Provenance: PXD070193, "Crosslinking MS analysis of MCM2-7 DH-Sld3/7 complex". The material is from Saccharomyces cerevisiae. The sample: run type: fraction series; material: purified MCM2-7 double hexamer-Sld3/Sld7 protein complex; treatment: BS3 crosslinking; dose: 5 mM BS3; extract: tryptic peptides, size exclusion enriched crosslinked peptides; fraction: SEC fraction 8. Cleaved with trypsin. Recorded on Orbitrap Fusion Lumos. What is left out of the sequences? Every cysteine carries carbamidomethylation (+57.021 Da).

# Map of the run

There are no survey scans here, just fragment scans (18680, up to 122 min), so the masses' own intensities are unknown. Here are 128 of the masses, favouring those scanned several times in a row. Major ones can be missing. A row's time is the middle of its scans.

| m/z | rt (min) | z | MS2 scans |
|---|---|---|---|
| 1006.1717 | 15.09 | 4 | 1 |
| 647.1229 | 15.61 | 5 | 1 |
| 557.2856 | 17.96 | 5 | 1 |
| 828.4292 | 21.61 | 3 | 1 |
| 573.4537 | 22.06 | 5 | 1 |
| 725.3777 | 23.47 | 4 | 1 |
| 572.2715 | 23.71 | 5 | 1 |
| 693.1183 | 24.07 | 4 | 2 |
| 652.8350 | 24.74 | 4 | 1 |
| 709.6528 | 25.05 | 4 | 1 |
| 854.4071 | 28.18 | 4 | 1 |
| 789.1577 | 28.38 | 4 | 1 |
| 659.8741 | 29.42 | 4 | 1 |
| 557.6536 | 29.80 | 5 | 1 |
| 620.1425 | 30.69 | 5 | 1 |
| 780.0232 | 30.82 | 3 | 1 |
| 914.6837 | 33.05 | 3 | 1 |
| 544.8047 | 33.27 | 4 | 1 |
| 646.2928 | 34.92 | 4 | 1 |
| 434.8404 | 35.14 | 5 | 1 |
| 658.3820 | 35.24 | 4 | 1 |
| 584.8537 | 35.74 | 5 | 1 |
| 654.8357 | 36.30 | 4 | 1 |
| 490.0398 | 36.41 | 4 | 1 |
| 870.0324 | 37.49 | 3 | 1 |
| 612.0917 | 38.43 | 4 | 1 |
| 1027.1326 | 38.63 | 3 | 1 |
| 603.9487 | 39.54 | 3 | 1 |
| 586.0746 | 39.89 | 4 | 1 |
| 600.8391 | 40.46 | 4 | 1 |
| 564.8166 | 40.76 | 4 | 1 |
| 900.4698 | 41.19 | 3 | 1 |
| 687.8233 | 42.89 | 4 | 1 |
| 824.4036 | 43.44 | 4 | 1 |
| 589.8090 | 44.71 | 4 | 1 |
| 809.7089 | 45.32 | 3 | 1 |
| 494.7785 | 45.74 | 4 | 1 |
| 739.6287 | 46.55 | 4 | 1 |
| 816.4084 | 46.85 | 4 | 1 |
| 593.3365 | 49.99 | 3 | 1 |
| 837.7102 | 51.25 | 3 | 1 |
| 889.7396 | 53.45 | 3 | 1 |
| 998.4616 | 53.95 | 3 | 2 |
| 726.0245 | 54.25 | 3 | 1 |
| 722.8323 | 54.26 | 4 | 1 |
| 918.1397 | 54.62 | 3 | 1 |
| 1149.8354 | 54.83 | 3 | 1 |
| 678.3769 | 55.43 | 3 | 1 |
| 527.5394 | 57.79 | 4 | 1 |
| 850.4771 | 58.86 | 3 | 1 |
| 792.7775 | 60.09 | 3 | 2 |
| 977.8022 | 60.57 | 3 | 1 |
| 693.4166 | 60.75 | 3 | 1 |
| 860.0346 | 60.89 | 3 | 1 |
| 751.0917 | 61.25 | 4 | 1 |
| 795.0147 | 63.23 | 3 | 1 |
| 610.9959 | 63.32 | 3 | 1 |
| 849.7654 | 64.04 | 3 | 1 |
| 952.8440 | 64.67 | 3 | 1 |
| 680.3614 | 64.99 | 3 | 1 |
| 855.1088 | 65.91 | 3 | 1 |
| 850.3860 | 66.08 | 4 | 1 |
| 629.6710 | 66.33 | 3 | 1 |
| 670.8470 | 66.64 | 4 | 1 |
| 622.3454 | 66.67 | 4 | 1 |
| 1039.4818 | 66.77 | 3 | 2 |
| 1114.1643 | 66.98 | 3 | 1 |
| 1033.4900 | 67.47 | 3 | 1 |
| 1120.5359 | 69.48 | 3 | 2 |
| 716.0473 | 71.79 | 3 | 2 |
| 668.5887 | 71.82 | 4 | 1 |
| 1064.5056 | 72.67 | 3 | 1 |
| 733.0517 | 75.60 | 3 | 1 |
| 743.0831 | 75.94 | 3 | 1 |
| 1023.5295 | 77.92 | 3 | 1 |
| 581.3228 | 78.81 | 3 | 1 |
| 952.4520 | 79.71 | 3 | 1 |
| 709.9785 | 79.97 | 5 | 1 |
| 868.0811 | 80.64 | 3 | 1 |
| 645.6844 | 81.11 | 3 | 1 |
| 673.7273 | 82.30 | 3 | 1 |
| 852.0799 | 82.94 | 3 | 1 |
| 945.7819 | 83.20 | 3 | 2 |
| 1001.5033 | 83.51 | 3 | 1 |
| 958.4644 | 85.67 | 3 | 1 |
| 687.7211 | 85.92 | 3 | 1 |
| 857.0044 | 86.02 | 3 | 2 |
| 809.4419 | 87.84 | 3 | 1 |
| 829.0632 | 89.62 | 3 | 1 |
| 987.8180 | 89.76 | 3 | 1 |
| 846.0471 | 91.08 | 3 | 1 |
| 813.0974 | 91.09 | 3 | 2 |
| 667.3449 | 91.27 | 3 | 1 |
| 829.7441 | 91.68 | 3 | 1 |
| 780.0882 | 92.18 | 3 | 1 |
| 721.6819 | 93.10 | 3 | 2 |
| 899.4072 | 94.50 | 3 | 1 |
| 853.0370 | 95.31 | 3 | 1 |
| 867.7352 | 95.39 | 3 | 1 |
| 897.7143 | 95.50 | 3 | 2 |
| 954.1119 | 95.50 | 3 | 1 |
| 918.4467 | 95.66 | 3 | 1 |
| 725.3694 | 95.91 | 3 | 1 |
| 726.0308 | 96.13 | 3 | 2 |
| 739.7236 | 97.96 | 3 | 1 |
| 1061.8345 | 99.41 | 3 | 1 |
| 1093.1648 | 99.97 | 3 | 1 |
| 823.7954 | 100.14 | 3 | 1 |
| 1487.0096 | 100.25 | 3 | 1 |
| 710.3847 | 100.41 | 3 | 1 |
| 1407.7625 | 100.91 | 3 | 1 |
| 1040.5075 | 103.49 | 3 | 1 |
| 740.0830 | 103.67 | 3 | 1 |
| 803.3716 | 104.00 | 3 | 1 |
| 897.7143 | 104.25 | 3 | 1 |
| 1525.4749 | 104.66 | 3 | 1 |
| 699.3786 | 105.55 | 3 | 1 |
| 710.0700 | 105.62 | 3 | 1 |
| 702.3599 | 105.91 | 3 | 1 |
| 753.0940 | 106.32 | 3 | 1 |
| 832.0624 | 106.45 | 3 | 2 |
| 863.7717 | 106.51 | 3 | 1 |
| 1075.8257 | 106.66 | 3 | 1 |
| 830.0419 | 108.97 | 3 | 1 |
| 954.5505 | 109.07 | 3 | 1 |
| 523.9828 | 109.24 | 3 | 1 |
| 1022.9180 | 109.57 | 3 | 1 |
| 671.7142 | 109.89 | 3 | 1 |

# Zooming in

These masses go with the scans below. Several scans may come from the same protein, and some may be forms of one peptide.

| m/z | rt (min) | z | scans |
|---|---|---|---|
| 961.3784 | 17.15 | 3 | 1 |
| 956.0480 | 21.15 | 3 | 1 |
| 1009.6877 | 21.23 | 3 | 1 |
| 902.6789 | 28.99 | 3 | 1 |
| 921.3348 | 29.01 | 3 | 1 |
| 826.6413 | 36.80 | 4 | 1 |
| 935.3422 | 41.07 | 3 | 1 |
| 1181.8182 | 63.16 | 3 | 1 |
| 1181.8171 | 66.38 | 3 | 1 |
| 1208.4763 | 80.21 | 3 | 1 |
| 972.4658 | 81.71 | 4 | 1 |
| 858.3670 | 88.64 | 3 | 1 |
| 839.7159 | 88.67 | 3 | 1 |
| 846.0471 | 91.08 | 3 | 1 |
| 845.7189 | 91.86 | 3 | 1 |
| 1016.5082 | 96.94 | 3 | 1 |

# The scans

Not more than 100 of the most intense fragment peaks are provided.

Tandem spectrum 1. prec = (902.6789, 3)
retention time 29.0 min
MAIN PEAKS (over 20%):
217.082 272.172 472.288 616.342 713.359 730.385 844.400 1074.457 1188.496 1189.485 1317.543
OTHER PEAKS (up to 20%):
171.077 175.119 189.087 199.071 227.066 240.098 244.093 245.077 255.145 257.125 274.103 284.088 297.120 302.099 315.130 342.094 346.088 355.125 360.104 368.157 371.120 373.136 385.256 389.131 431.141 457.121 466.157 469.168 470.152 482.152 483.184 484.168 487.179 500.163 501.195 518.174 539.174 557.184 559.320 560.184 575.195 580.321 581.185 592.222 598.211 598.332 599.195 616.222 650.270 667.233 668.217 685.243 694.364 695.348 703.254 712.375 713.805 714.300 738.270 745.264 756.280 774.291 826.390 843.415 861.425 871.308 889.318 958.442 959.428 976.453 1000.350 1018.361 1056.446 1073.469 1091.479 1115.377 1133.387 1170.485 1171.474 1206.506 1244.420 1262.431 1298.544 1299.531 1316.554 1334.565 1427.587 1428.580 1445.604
Candidate: unknown

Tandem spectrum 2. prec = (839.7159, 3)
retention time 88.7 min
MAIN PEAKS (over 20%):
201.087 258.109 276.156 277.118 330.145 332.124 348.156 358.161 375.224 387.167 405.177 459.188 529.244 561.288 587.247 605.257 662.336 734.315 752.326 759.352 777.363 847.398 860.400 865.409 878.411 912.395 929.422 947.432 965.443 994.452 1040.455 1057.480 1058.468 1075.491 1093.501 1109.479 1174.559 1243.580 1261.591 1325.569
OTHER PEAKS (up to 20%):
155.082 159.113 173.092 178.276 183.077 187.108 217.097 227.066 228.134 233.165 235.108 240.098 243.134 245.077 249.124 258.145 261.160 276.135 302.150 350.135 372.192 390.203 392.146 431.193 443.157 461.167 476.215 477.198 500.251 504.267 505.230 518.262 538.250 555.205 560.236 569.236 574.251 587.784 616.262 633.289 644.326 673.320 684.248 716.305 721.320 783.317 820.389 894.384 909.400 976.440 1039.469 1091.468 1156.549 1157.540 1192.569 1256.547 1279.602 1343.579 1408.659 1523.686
Candidate: not identified

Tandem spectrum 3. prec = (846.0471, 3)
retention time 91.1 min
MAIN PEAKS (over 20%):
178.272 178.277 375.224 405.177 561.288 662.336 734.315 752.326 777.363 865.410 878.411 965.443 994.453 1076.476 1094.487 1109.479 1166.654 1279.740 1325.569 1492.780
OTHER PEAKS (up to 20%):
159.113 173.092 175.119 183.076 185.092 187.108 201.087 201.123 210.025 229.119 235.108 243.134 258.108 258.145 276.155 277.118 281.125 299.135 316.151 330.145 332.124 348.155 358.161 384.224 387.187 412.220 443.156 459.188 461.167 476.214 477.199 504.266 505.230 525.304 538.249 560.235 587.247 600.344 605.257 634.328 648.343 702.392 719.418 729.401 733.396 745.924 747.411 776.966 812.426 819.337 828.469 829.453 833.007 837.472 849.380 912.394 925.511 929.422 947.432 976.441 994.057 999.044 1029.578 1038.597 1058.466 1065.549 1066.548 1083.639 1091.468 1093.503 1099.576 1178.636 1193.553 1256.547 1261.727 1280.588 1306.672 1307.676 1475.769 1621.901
Candidate: EAFEQFLEDFSVQ(+0.98)STDTGEVEK 98%
From: DNA replication licensing factor MCM6 (MCM6, P53091)
Interpreted peaks:
y2	276.155
y3	375.224
y4	504.266
y5	561.288
y6	662.336
y7	777.363
y8	878.411
y9	965.443
y10	1094.487
y11	1193.553
y12	1280.588
b2	201.087
b3	348.155
b4	477.199
b5	605.257
b6	752.326
b7	865.410
b8	994.453
b9	1109.479
b10	1256.547
y2-H2O	258.145
y9-H2O	947.432
y10-H2O	1076.476
b2-H2O	183.076
b3-H2O	330.145
b4-H2O	459.188
b5-H2O	587.247
b6-H2O	734.315
b8-H2O	976.441
b9-H2O	1091.468
b11-H2O	1325.569
a2	173.092
int. SV-CO	159.113
int. SV	187.108
int. VQ(+0.98)-CO	201.123
int. VQ(+0.98)	229.119
int. FS	235.108
int. LE	243.134
int. EQ	258.108
int. FE	277.118
int. SVQ(+0.98)	316.151
int. LED	358.161
int. TGEV	387.187
int. FEQ	405.177
int. AFEQ	476.214
int. FLED	505.230

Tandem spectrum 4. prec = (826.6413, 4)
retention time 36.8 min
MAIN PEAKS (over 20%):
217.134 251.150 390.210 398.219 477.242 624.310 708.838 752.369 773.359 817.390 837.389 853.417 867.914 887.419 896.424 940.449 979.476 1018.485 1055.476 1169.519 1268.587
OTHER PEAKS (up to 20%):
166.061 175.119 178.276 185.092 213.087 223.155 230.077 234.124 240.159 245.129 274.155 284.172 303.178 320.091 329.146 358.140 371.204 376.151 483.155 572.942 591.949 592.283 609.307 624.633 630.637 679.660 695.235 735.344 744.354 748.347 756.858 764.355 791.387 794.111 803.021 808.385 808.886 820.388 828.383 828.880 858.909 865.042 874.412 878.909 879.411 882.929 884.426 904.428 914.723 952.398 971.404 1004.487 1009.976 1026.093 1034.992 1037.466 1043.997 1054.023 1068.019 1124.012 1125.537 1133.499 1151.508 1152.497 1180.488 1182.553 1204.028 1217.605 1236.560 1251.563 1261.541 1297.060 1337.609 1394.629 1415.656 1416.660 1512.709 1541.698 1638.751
Candidate: LHFPSSSQPHVSNSQTGPFVNDSTQFSSQR 99%
From: DNA replication licensing factor MCM6 (MCM6, P53091)
Interpreted peaks:
y1	175.119
y2	303.178
y3	390.210
y4	477.242
y5	624.310
y6	752.369
y7	853.417
y8	940.449
y9	1055.476
y10	1169.519
y11	1268.587
y12	1415.656
y13	1512.709
y13^2	756.858
b2	251.150
b3	398.219
b8	884.426
b11	1217.605
b11^2	609.307
b15^2	817.390
b16^2	867.914
b17^2	896.424
b19^2	1018.485
b20^2	1068.019
b22^2	1182.553
y6-NH3	735.344
y9-H2O	1037.466
y10-H2O	1151.508
y10-NH3	1152.497
y11-NH3	1251.563
y13-NH3^2	748.347
b14-H2O^2	744.354
b15-H2O^2	808.385
b16-H2O^2	858.909
b17-H2O^2	887.419
b19-NH3^2	1009.976
a2	223.155
int. PS	185.092
int. FP-CO	217.134
int. ND	230.077
int. FP	245.129
int. VND	329.146
b15-H2O^2+i	808.886
y12+i	1416.660

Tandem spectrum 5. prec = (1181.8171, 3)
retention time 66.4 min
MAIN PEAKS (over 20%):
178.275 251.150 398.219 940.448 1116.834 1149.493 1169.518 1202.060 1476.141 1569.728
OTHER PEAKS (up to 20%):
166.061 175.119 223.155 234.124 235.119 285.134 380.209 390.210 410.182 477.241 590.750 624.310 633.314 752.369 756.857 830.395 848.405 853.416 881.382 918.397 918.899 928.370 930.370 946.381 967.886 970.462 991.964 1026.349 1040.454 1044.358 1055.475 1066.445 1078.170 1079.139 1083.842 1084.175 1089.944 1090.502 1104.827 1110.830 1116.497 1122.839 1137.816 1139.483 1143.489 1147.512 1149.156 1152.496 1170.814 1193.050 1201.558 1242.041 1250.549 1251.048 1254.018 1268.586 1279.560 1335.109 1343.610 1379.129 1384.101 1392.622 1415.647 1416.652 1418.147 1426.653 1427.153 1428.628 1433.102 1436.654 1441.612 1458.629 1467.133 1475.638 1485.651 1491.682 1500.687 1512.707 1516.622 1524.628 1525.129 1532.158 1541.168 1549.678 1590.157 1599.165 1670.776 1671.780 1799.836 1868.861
Candidate: LHFPS(+79.97)S(+79.97)SQPHVS(+79.97)NSQTGPFVNDSTQFSSQR 45% / LHFPS(+79.97)S(+79.97)SQPHVSNS(+79.97)QTGPFVNDSTQFSSQR 25% / LHFPS(+79.97)SS(+79.97)QPHVS(+79.97)NSQTGPFVNDSTQFSSQR 10% / LHFPSS(+79.97)S(+79.97)QPHVS(+79.97)NSQTGPFVNDSTQFSSQR 5%
From: DNA replication licensing factor MCM6 (MCM6, P53091)
Interpreted peaks (best match):
y1	175.119
y3	390.210
y4	477.241
y5	624.310
y6	752.369
y7	853.416
y8	940.448
y9	1055.475
y10	1169.518
y11	1268.586
y12	1415.647
y13	1512.707
y13^2	756.857
y14	1569.728
y15	1670.776
y22^2	1250.549
b2	251.150
b3	398.219
b8	1044.358
y10-NH3	1152.496
y22-H3PO4^2	1201.558
y22-NH3^2	1242.041
y27-H3PO4^2	1524.628
b3-H2O	380.209
b8-H3PO4	946.381
b8-H2O	1026.349
b10-H3PO4^2	590.750
b11-H3PO4	1279.560
a2	223.155
p-H3PO4^3	1149.156
int. PH	235.119
int. HF	285.134
y22-H3PO4^2+i	1202.060
y22^2+i	1251.048
y12+i	1416.652
y15+i	1671.780

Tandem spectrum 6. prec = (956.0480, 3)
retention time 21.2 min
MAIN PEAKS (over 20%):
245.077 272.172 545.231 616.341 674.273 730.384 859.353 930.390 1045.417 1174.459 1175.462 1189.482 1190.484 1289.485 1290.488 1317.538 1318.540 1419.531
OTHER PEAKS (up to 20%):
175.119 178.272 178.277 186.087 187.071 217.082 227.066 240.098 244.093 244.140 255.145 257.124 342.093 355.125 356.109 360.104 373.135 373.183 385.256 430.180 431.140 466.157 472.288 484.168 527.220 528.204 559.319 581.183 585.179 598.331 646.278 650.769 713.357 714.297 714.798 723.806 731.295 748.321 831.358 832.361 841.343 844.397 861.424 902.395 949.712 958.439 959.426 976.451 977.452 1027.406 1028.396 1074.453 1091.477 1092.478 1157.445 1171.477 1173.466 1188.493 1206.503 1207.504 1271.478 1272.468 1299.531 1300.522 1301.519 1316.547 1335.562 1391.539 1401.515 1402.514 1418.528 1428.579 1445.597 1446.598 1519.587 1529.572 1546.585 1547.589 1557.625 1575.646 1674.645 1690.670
Candidate: RSEGDEGQADDDEQQDDDMNGSSLPR 98%
From: a variant or close relative of DNA replication licensing factor MCM6 (MCM6, P53091)
Interpreted peaks:
y1	175.119
y2	272.172
y3	385.256
y4	472.288
y5	559.319
y6	616.341
y7	730.384
y8	861.424
y9	976.451
y10	1091.477
y11	1206.503
b2	244.140
b3	373.183
b5	545.231
b6	674.273
b7	731.295
b8	859.353
b8^2	430.180
b9	930.390
b10	1045.417
y2-NH3	255.145
y6-H2O	598.331
y7-NH3	713.357
y8-NH3	844.397
y9-H2O	958.439
y9-NH3	959.426
y10-NH3	1074.453
y11-H2O	1188.493
y11-NH3	1189.482
y12-H2O	1316.547
y12-NH3	1317.538
y13-NH3	1445.597
b5-H2O	527.220
b5-NH3	528.204
b8-H2O	841.343
b10-H2O	1027.406
b10-NH3	1028.396
a6	646.278
a8	831.358
a9	902.395
int. GQ	186.087
int. EG	187.071
int. SE	217.082
int. DE-H2O	227.066
int. QD	244.093
int. DE	245.077
int. QQ	257.124
int. DDE-H2O	342.093
int. DEQ-H2O	355.125
int. DDE	360.104
int. DEQ	373.135
int. EGDE	431.140
y10+i	1092.478
y11-NH3+i	1190.484
y12-NH3+i	1318.540

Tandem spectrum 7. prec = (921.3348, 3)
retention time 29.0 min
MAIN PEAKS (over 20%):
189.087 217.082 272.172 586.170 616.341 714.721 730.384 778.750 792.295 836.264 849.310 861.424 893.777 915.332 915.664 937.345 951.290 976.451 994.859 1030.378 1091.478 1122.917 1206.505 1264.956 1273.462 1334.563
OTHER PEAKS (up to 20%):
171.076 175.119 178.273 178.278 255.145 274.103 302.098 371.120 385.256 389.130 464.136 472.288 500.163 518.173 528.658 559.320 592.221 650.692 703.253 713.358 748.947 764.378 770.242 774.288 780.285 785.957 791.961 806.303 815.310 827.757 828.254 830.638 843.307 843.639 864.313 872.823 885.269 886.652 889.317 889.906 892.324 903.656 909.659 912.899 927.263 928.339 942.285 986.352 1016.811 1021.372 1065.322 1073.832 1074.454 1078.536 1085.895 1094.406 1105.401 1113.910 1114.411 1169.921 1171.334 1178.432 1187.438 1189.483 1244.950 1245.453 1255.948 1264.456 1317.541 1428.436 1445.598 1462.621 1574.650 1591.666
Candidate: SEGDEGQADEDEQQDDDMNGSSLPR + a calcium ion in place of two protons (+37.947 Da) (site open) 90%
From: DNA replication licensing factor MCM6 (MCM6, P53091)
Interpreted peaks:
y1	175.119
y2	272.172
y3	385.256
y4	472.288
y5	559.320
y6	616.341
y7	730.384
y8	861.424
y9	976.451
y10	1091.478
y11	1206.505
y12	1334.563
y13	1462.621
y14	1591.666
y15^2	872.823
y16^2	937.345
y17^2	994.859
y18^2	1030.378
y19^2	1094.406
y20^2	1122.917
y21^2	1187.438
y22^2	1244.950
y23^2	1273.462
y23^3	849.310
y24^3	892.324
b2	217.082
b3	274.103
b4	389.130
b5	518.173
b7	703.253
b8	774.288
b9	889.317
b11	1171.334
b13	1428.436
y2-NH3	255.145
y7-NH3	713.358
y10-NH3	1074.454
y11-NH3	1189.483
y12-NH3	1317.541
y13-NH3	1445.598
y14-NH3	1574.650
y15-NH3^2	864.313
y16-H2O^2	928.339
y17-NH3^2	986.352
y18-H2O^2	1021.372
y19-NH3^2	1085.895
y20-H2O^2	1113.910
y20-NH3^2	1114.411
y21-H2O^2	1178.432
y23-H2O^2	1264.456
y23-NH3^2	1264.956
b4-H2O	371.120
b5-H2O	500.163
a2	189.087
p-H2O^3	915.332
p-NH3^3	915.664
int. EGD	302.098
y22^2+i	1245.453

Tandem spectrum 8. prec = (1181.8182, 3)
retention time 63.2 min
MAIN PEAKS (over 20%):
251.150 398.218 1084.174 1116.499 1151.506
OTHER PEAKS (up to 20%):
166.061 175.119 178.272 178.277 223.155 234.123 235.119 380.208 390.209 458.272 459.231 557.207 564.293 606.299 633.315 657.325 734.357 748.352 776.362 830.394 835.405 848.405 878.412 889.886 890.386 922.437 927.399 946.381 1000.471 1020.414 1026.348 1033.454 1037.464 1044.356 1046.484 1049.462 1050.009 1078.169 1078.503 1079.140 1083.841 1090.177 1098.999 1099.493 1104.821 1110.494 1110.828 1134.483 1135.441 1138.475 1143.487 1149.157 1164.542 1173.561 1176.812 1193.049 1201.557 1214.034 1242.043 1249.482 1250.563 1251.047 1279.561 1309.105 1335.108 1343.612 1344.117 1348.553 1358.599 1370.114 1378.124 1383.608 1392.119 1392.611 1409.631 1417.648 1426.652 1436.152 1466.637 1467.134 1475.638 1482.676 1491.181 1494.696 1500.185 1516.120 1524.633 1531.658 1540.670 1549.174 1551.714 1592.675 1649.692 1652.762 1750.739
Relative to scan 4, the neutral mass is about 239.90 Da heavier. The peaks in common include scan 4's b2, b3, y1 and y3.
Candidate: LHFPS(+79.97)S(+79.97)SQPHVSNSQTGPFVNDSTQFS(+79.97)SQR 90%
From: DNA replication licensing factor MCM6 (MCM6, P53091)
Interpreted peaks:
y1	175.119
y3	390.209
y4	557.207
y8	1020.414
y9	1135.441
y10	1249.482
y11	1348.553
y13	1592.675
y14	1649.692
y15	1750.739
b2	251.150
b3	398.218
b8	1044.356
y4-H3PO4	459.231
y5-H3PO4	606.299
y6-H3PO4	734.357
y7-H3PO4	835.405
y8-H3PO4	922.437
y9-H3PO4	1037.464
y10-H3PO4	1151.506
y13-H3PO4	1494.696
y14-H3PO4	1551.714
y14-H3PO4^2	776.362
y15-H3PO4	1652.762
y22-H3PO4^2	1201.557
y22-NH3^2	1242.043
y24-H3PO4^2	1309.105
y25-H3PO4^2	1392.611
y27-H3PO4^2	1524.633
b3-H2O	380.208
b5-H3PO4	564.293
b8-H3PO4	946.381
b8-H2O	1026.348
b11-H3PO4	1279.561
b17-H3PO4^2	927.399
b19-H3PO4^2	1049.462
b20-H3PO4^2	1098.999
a2	223.155
p-H3PO4^3	1149.157
int. PH	235.119
b20-H3PO4^2+i	1099.493

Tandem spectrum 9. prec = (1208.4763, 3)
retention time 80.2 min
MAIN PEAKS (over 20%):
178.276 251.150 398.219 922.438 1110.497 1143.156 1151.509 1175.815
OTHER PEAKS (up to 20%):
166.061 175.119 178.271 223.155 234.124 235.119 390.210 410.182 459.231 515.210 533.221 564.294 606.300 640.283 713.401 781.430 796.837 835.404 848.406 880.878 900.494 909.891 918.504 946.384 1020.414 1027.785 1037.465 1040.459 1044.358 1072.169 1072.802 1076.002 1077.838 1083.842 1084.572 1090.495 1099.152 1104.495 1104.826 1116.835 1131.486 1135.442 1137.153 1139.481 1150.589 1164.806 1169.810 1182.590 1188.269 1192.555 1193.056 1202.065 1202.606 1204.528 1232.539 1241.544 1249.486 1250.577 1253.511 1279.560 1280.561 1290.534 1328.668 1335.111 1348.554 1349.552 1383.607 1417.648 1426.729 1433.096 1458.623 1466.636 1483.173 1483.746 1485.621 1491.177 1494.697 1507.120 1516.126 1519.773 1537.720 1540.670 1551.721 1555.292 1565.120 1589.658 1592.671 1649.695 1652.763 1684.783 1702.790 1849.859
Candidate: LHFPS(+79.97)S(+79.97)SQPHVS(+79.97)NSQTGPFVNDSTQFS(+79.97)SQR 40% / LHFPS(+79.97)S(+79.97)SQPHVSNS(+79.97)QTGPFVNDSTQFS(+79.97)SQR 25% / LHFPS(+79.97)SS(+79.97)QPHVS(+79.97)NSQTGPFVNDSTQFS(+79.97)SQR 15% / LHFPSS(+79.97)S(+79.97)QPHVS(+79.97)NSQTGPFVNDSTQFS(+79.97)SQR 15%
From: DNA replication licensing factor MCM6 (MCM6, P53091)
Interpreted peaks (best match):
y1	175.119
y3	390.210
y8	1020.414
y9	1135.442
y10	1249.486
y11	1348.554
y13	1592.671
y13^2	796.837
y14	1649.695
y22^2	1290.534
b2	251.150
b3	398.219
b8	1044.358
y4-H3PO4	459.231
y5-H3PO4	606.300
y7-H3PO4	835.404
y8-H3PO4	922.438
y9-H3PO4	1037.465
y10-H3PO4	1151.509
y11-H3PO4	1250.577
y13-H3PO4	1494.697
y14-H3PO4	1551.721
y15-H3PO4	1652.763
y22-H3PO4^2	1241.544
b5-H3PO4	564.294
b8-H3PO4	946.384
b11-H3PO4	1279.560
b11-H3PO4^2	640.283
b22-H3PO4^2	1253.511
a2	223.155
p-H3PO4^3	1175.815
int. PH	235.119
b11-H3PO4+i	1280.561
y11+i	1349.552

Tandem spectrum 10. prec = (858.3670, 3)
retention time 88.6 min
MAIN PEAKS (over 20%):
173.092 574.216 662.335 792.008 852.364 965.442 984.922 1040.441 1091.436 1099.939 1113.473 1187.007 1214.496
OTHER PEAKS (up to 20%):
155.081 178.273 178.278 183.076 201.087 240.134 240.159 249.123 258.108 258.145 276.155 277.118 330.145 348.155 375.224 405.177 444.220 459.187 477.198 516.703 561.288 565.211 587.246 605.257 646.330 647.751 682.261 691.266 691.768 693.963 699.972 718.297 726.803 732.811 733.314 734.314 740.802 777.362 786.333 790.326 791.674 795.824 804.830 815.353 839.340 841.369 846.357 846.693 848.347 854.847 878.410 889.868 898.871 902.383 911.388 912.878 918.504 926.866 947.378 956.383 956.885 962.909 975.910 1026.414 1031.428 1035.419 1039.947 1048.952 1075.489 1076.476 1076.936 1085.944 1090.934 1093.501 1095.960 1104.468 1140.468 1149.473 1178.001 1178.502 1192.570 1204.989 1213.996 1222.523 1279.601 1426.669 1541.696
Relative to scan 3, the neutral mass is about 36.96 Da heavier. Recurring here: scan 3's b5, y2, y3, y5, y6, y7, y8 and y9.
Candidate: EAFEQFLEDFSVQSTDTGEVEK with a calcium ion in place of two protons (+37.947 Da) (unlocalised) 90%
From: DNA replication licensing factor MCM6 (MCM6, P53091)
Interpreted peaks:
y2	276.155
y3	375.224
y5	561.288
y6	662.335
y7	777.362
y8	878.410
y9	965.442
y10	1093.501
y11	1192.570
y12	1279.601
y13	1426.669
y14	1541.696
y15^2	854.847
y16^2	911.388
y17^2	984.922
y18^2	1048.952
y19^2	1113.473
y20^2	1187.007
y20^3	791.674
y21^2	1222.523
y21^3	815.353
b2	201.087
b3	348.155
b4	477.198
b5	605.257
y2-H2O	258.145
y10-H2O	1075.489
y10-NH3	1076.476
y16-H2O^2	902.383
y17-H2O^2	975.910
y18-H2O^2	1039.947
y18-NH3^2	1040.441
y19-H2O^2	1104.468
y20-H2O^2	1178.001
y20-NH3^2	1178.502
b2-H2O	183.076
b3-H2O	330.145
b4-H2O	459.187
b5-H2O	587.246
b6-H2O	734.314
a2	173.092
p-H2O^3	852.364
int. FE-CO	249.123
int. EQ	258.108
int. FE	277.118
int. FEQ	405.177
y20^3+i	792.008

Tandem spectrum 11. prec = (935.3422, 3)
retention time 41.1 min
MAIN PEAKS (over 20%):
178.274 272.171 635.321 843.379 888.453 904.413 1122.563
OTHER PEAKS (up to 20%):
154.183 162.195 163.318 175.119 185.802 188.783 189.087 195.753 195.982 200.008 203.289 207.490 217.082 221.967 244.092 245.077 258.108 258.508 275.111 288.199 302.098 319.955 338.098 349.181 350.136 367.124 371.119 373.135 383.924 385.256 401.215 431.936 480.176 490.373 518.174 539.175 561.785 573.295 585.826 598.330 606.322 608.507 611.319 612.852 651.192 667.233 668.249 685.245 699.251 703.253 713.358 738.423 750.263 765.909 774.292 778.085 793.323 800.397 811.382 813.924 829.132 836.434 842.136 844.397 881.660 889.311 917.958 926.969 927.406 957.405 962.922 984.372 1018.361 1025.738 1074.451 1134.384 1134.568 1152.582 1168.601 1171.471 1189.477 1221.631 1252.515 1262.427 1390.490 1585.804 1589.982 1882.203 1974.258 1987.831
Relative to scan 7, this peptide measures about 42.02 Da heavier. Shared peaks include that scan's b2, b5, b7, b8, b9, y1, y2 and y3.
Candidate: SEGDEGQADEDEQQDDDMNGS(+79.97)SLPR 55% / SEGDEGQADEDEQQDDDMNGSS(+79.97)LPR 45%
From: DNA replication licensing factor MCM6 (MCM6, P53091)
Interpreted peaks (best match):
y1	175.119
y2	272.171
y3	385.256
b2	217.082
b5	518.174
b7	703.253
b8	774.292
b9	889.311
b10	1018.361
b12	1262.427
b13	1390.490
y6-H3PO4	598.330
y7-NH3	793.323
y12-NH3^2	699.251
b4-H2O	371.119
b7-H2O	685.245
a2	189.087
int. EGD	302.098
int. DEQ	373.135

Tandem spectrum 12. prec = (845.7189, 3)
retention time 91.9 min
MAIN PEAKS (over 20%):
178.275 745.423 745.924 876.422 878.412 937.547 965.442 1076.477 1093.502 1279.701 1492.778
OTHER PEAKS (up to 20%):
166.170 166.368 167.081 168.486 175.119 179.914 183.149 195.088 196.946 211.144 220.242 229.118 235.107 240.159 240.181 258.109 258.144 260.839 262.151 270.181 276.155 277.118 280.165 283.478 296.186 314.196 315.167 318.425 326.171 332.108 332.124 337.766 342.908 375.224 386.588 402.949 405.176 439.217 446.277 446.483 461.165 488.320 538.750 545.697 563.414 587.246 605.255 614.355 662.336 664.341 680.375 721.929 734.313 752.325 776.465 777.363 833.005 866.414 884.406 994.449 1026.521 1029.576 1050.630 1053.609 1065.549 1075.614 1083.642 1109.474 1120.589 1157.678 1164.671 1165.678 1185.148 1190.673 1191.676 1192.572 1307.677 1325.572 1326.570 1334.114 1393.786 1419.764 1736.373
Compared with scan 3, this peptide measures about 0.98 Da lighter. Shared peaks include that scan's b8, b9, y2, y3, y6, y7, y8 and y9. Moved by the same mass: that scan's y10 to 1093.502, y11 to 1192.572.
Candidate: EAFEQFLEDFSVQSTDTGEVEK 99%
From: DNA replication licensing factor MCM6 (MCM6, P53091)
Interpreted peaks:
y2	276.155
y3	375.224
y6	662.336
y7	777.363
y8	878.412
y9	965.442
y10	1093.502
y11	1192.572
b5	605.255
b6	752.325
b8	994.449
b9	1109.474
y2-H2O	258.144
y10-NH3	1076.477
b5-H2O	587.246
b6-H2O	734.313
b11-H2O	1325.572
int. SVQ	315.167
int. FEQ	405.176
b11-H2O+i	1326.570

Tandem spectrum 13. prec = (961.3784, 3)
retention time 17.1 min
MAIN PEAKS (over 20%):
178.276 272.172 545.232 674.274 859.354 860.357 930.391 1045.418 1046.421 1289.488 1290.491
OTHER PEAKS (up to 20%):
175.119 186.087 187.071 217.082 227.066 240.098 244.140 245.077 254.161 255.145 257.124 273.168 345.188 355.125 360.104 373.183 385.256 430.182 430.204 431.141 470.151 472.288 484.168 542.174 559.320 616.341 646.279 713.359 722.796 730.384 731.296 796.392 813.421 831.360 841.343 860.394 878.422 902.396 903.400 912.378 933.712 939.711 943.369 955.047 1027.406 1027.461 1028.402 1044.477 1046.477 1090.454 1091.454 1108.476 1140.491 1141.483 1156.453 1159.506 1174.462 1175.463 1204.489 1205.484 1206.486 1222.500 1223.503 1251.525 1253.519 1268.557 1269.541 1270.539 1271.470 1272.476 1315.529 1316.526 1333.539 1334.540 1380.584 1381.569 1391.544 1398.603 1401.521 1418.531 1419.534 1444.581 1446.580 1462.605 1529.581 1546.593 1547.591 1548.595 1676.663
Against scan 6, the neutral mass is about 15.99 Da heavier. Recurring here: that scan's b10, y1, y2, y3, y4, y5, y6 and y7. Moved by the same mass: that scan's y11 to 1222.500.
Candidate: RSEGDEGQADDDEQQDDDM(+15.99)NGSSLPR 98%
From: a variant or close relative of DNA replication licensing factor MCM6 (MCM6, P53091)
Interpreted peaks:
y1	175.119
y2	272.172
y3	385.256
y4	472.288
y5	559.320
y6	616.341
y7	730.384
y11	1222.500
b2	244.140
b3	373.183
b4	430.204
b5	545.232
b6	674.274
b7	731.296
b8	859.354
b8^2	430.182
b9	930.391
b10	1045.418
y2-H2O	254.161
y2-NH3	255.145
y7-NH3	713.359
y8-CH4SO	813.421
y8-NH3	860.394
y10-NH3	1090.454
y11-H2O	1204.489
y11-NH3	1205.484
y12-NH3	1333.539
b8-H2O	841.343
b9-H2O	912.378
b10-H2O	1027.406
a3	345.188
a6	646.279
a8	831.360
a9	902.396
int. GQ	186.087
int. EG	187.071
int. SE	217.082
int. DE-H2O	227.066
int. DE	245.077
int. QQ	257.124
int. DDE	360.104
int. EGDE	431.141
b8+i	860.357
a9+i	903.400
b10-H2O+i	1028.402
b10+i	1046.421
y10-NH3+i	1091.454

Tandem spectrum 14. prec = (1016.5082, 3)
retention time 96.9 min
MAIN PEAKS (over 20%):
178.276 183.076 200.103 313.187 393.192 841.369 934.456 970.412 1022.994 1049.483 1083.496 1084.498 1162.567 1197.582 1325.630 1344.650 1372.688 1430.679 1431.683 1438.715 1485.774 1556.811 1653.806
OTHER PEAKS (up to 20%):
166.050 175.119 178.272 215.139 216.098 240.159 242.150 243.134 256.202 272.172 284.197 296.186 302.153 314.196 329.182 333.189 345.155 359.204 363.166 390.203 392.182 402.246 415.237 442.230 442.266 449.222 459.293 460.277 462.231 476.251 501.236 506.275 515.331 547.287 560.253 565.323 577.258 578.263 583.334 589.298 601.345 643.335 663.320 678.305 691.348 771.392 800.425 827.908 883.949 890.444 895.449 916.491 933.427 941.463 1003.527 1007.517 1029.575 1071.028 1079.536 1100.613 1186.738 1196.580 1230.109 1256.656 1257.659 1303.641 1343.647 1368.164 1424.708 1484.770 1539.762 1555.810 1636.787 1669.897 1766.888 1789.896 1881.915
Candidate: AQIEFMK(+42.01)IYDLNTIYIDYQHLSMR 90%
From: DNA replication licensing factor MCM6 (MCM6, P53091)
Interpreted peaks:
y1	175.119
y3	393.192
y4	506.275
y5	643.335
y6	771.392
y7	934.456
y8	1049.483
y9	1162.567
y10	1325.630
y10^2	663.320
y11	1438.715
y12	1539.762
y13	1653.806
y14	1766.888
y14^2	883.949
y15	1881.915
y15^2	941.463
y16^2	1022.994
y17^2	1079.536
y19^2	1230.109
y20^2	1303.641
y21^2	1368.164
y22^2	1424.708
b2	200.103
b3	313.187
b4	442.230
b5	589.298
b7	890.444
b8	1003.527
y13-NH3	1636.787
y17-NH3^2	1071.028
b2-NH3	183.076
int. TI	215.139
int. NT	216.098
int. QI	242.150
int. IE	243.134
int. K(+42.01)I-CO	256.202
int. K(+42.01)I	284.197
int. MK(+42.01)	302.153
int. LNT	329.182
int. IEF	390.203
int. IYD	392.182
int. MK(+42.01)I	415.237
int. LNTI	442.266
int. FMK(+42.01)	449.222
int. EFMK(+42.01)	578.263

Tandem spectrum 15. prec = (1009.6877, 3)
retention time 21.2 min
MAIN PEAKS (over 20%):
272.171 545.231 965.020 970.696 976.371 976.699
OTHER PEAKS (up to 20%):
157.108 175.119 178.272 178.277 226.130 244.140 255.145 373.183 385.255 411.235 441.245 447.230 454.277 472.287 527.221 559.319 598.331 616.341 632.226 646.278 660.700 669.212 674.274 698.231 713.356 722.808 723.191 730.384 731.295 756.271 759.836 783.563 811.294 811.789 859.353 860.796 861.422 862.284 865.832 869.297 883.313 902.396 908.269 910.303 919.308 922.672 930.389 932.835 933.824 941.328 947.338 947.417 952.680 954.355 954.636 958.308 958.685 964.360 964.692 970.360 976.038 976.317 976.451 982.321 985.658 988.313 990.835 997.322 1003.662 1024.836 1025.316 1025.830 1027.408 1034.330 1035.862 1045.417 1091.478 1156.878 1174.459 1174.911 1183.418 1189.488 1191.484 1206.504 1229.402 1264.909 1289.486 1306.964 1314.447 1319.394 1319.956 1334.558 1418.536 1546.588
Compared with scan 6, the neutral mass is about 160.92 Da heavier. The peaks in common include that scan's b6, b7, b8, b9, b10, y1, y2 and y3.
Candidate: RSEGDEGQADDDEQQDDDMN(+0.98)GS(+79.97)S(+79.97)LPR 60% / RSEGDEGQADDDEQ(+0.98)QDDDMNGS(+79.97)S(+79.97)LPR 15% / RSEGDEGQADDDEQQ(+0.98)DDDMNGS(+79.97)S(+79.97)LPR 15%
From: a variant or close relative of DNA replication licensing factor MCM6 (MCM6, P53091)
Interpreted peaks (best match):
y1	175.119
y2	272.171
y3	385.255
b2	244.140
b3	373.183
b5	545.231
b6	674.274
b7	731.295
b8	859.353
b9	930.389
b10	1045.417
y1-H2O	157.108
y2-NH3	255.145
y4-H3PO4	454.277
y18-H3PO4^2	1035.862
b2-H2O	226.130
b5-H2O	527.221
b10-H2O	1027.408
b22-H2O^2	1229.402
a6	646.278
a9	902.396

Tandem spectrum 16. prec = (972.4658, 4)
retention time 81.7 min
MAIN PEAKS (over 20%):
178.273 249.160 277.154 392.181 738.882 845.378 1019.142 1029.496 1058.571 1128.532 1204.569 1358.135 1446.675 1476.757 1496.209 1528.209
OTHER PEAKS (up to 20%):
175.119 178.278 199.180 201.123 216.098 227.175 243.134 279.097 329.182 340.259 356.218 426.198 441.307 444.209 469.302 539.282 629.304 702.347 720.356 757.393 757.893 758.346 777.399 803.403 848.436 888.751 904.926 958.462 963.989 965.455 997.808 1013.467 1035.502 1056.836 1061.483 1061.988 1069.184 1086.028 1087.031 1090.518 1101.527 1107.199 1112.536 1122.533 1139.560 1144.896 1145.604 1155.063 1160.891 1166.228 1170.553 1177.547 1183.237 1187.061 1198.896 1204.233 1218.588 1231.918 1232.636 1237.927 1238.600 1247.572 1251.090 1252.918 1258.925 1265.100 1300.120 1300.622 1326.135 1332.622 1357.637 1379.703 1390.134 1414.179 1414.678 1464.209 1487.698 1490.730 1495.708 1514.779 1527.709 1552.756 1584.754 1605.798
Candidate: IYDLNTIYIDYQHLSM(+15.99)RENGALAM(+15.99)AISEQYYR 90%
From: DNA replication licensing factor MCM6 (MCM6, P53091)
Interpreted peaks:
y1	175.119
y4	629.304
y5	758.346
y6	845.378
y7	958.462
y8	1029.496
y10	1247.572
y18^2	1061.483
y25^2	1527.709
y30^3	1204.233
b2	277.154
b3	392.181
b6	720.356
y9-CH4SO	1112.536
y12-NH3	1414.678
y14-H2O	1584.754
y20-H2O^2	1177.547
y25-CH4SO^2	1495.708
b6-H2O	702.347
a2	249.160
int. LNT	329.182
int. DLNT	444.209
y25-CH4SO^2+i	1496.209
y25^2+i	1528.209

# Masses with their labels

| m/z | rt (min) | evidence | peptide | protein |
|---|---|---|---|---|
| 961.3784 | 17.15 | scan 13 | RSEGDEGQADDDEQQDDDM(+15.99)NGSSLPR | a variant or close relative of MCM6 |
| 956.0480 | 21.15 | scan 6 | RSEGDEGQADDDEQQDDDMNGSSLPR | a variant or close relative of MCM6 |
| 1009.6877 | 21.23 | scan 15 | RSEGDEGQADDDEQQDDDMN(+0.98)GS(+79.97)S(+79.97)LPR (uncertain) | a variant or close relative of MCM6 |
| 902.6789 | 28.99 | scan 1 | not assigned | - |
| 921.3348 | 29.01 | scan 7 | SEGDEGQADEDEQQDDDMNGSSLPR with a calcium ion in place of two protons (+37.947 Da); the site is not settled | MCM6 |
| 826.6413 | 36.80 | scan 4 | LHFPSSSQPHVSNSQTGPFVNDSTQFSSQR | MCM6 |
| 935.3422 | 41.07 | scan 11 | SEGDEGQADEDEQQDDDMNGS(+79.97)SLPR (site uncertain) | MCM6 |
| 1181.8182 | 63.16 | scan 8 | LHFPS(+79.97)S(+79.97)SQPHVSNSQTGPFVNDSTQFS(+79.97)SQR | MCM6 |
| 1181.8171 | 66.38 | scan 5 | LHFPS(+79.97)S(+79.97)SQPHVS(+79.97)NSQTGPFVNDSTQFSSQR (site uncertain) | MCM6 |
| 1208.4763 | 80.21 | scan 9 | LHFPS(+79.97)S(+79.97)SQPHVS(+79.97)NSQTGPFVNDSTQFS(+79.97)SQR (site uncertain) | MCM6 |
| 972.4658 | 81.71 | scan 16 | IYDLNTIYIDYQHLSM(+15.99)RENGALAM(+15.99)AISEQYYR | MCM6 |
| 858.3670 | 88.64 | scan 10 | EAFEQFLEDFSVQSTDTGEVEK + a calcium ion in place of two protons (+37.947 Da) (site open) | MCM6 |
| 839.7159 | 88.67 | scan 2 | not assigned | - |
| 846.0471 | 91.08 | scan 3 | EAFEQFLEDFSVQ(+0.98)STDTGEVEK | MCM6 |
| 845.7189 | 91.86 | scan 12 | EAFEQFLEDFSVQSTDTGEVEK | MCM6 |
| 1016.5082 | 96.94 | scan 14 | AQIEFMK(+42.01)IYDLNTIYIDYQHLSMR | MCM6 |

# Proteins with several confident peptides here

- Scans 3, 4, 5, 6, 7, 8, 9, 10, 11, 12, 13, 14, 15 and 16: 6 peptides of DNA replication licensing factor MCM6 (MCM6, P53091) or of its close relatives.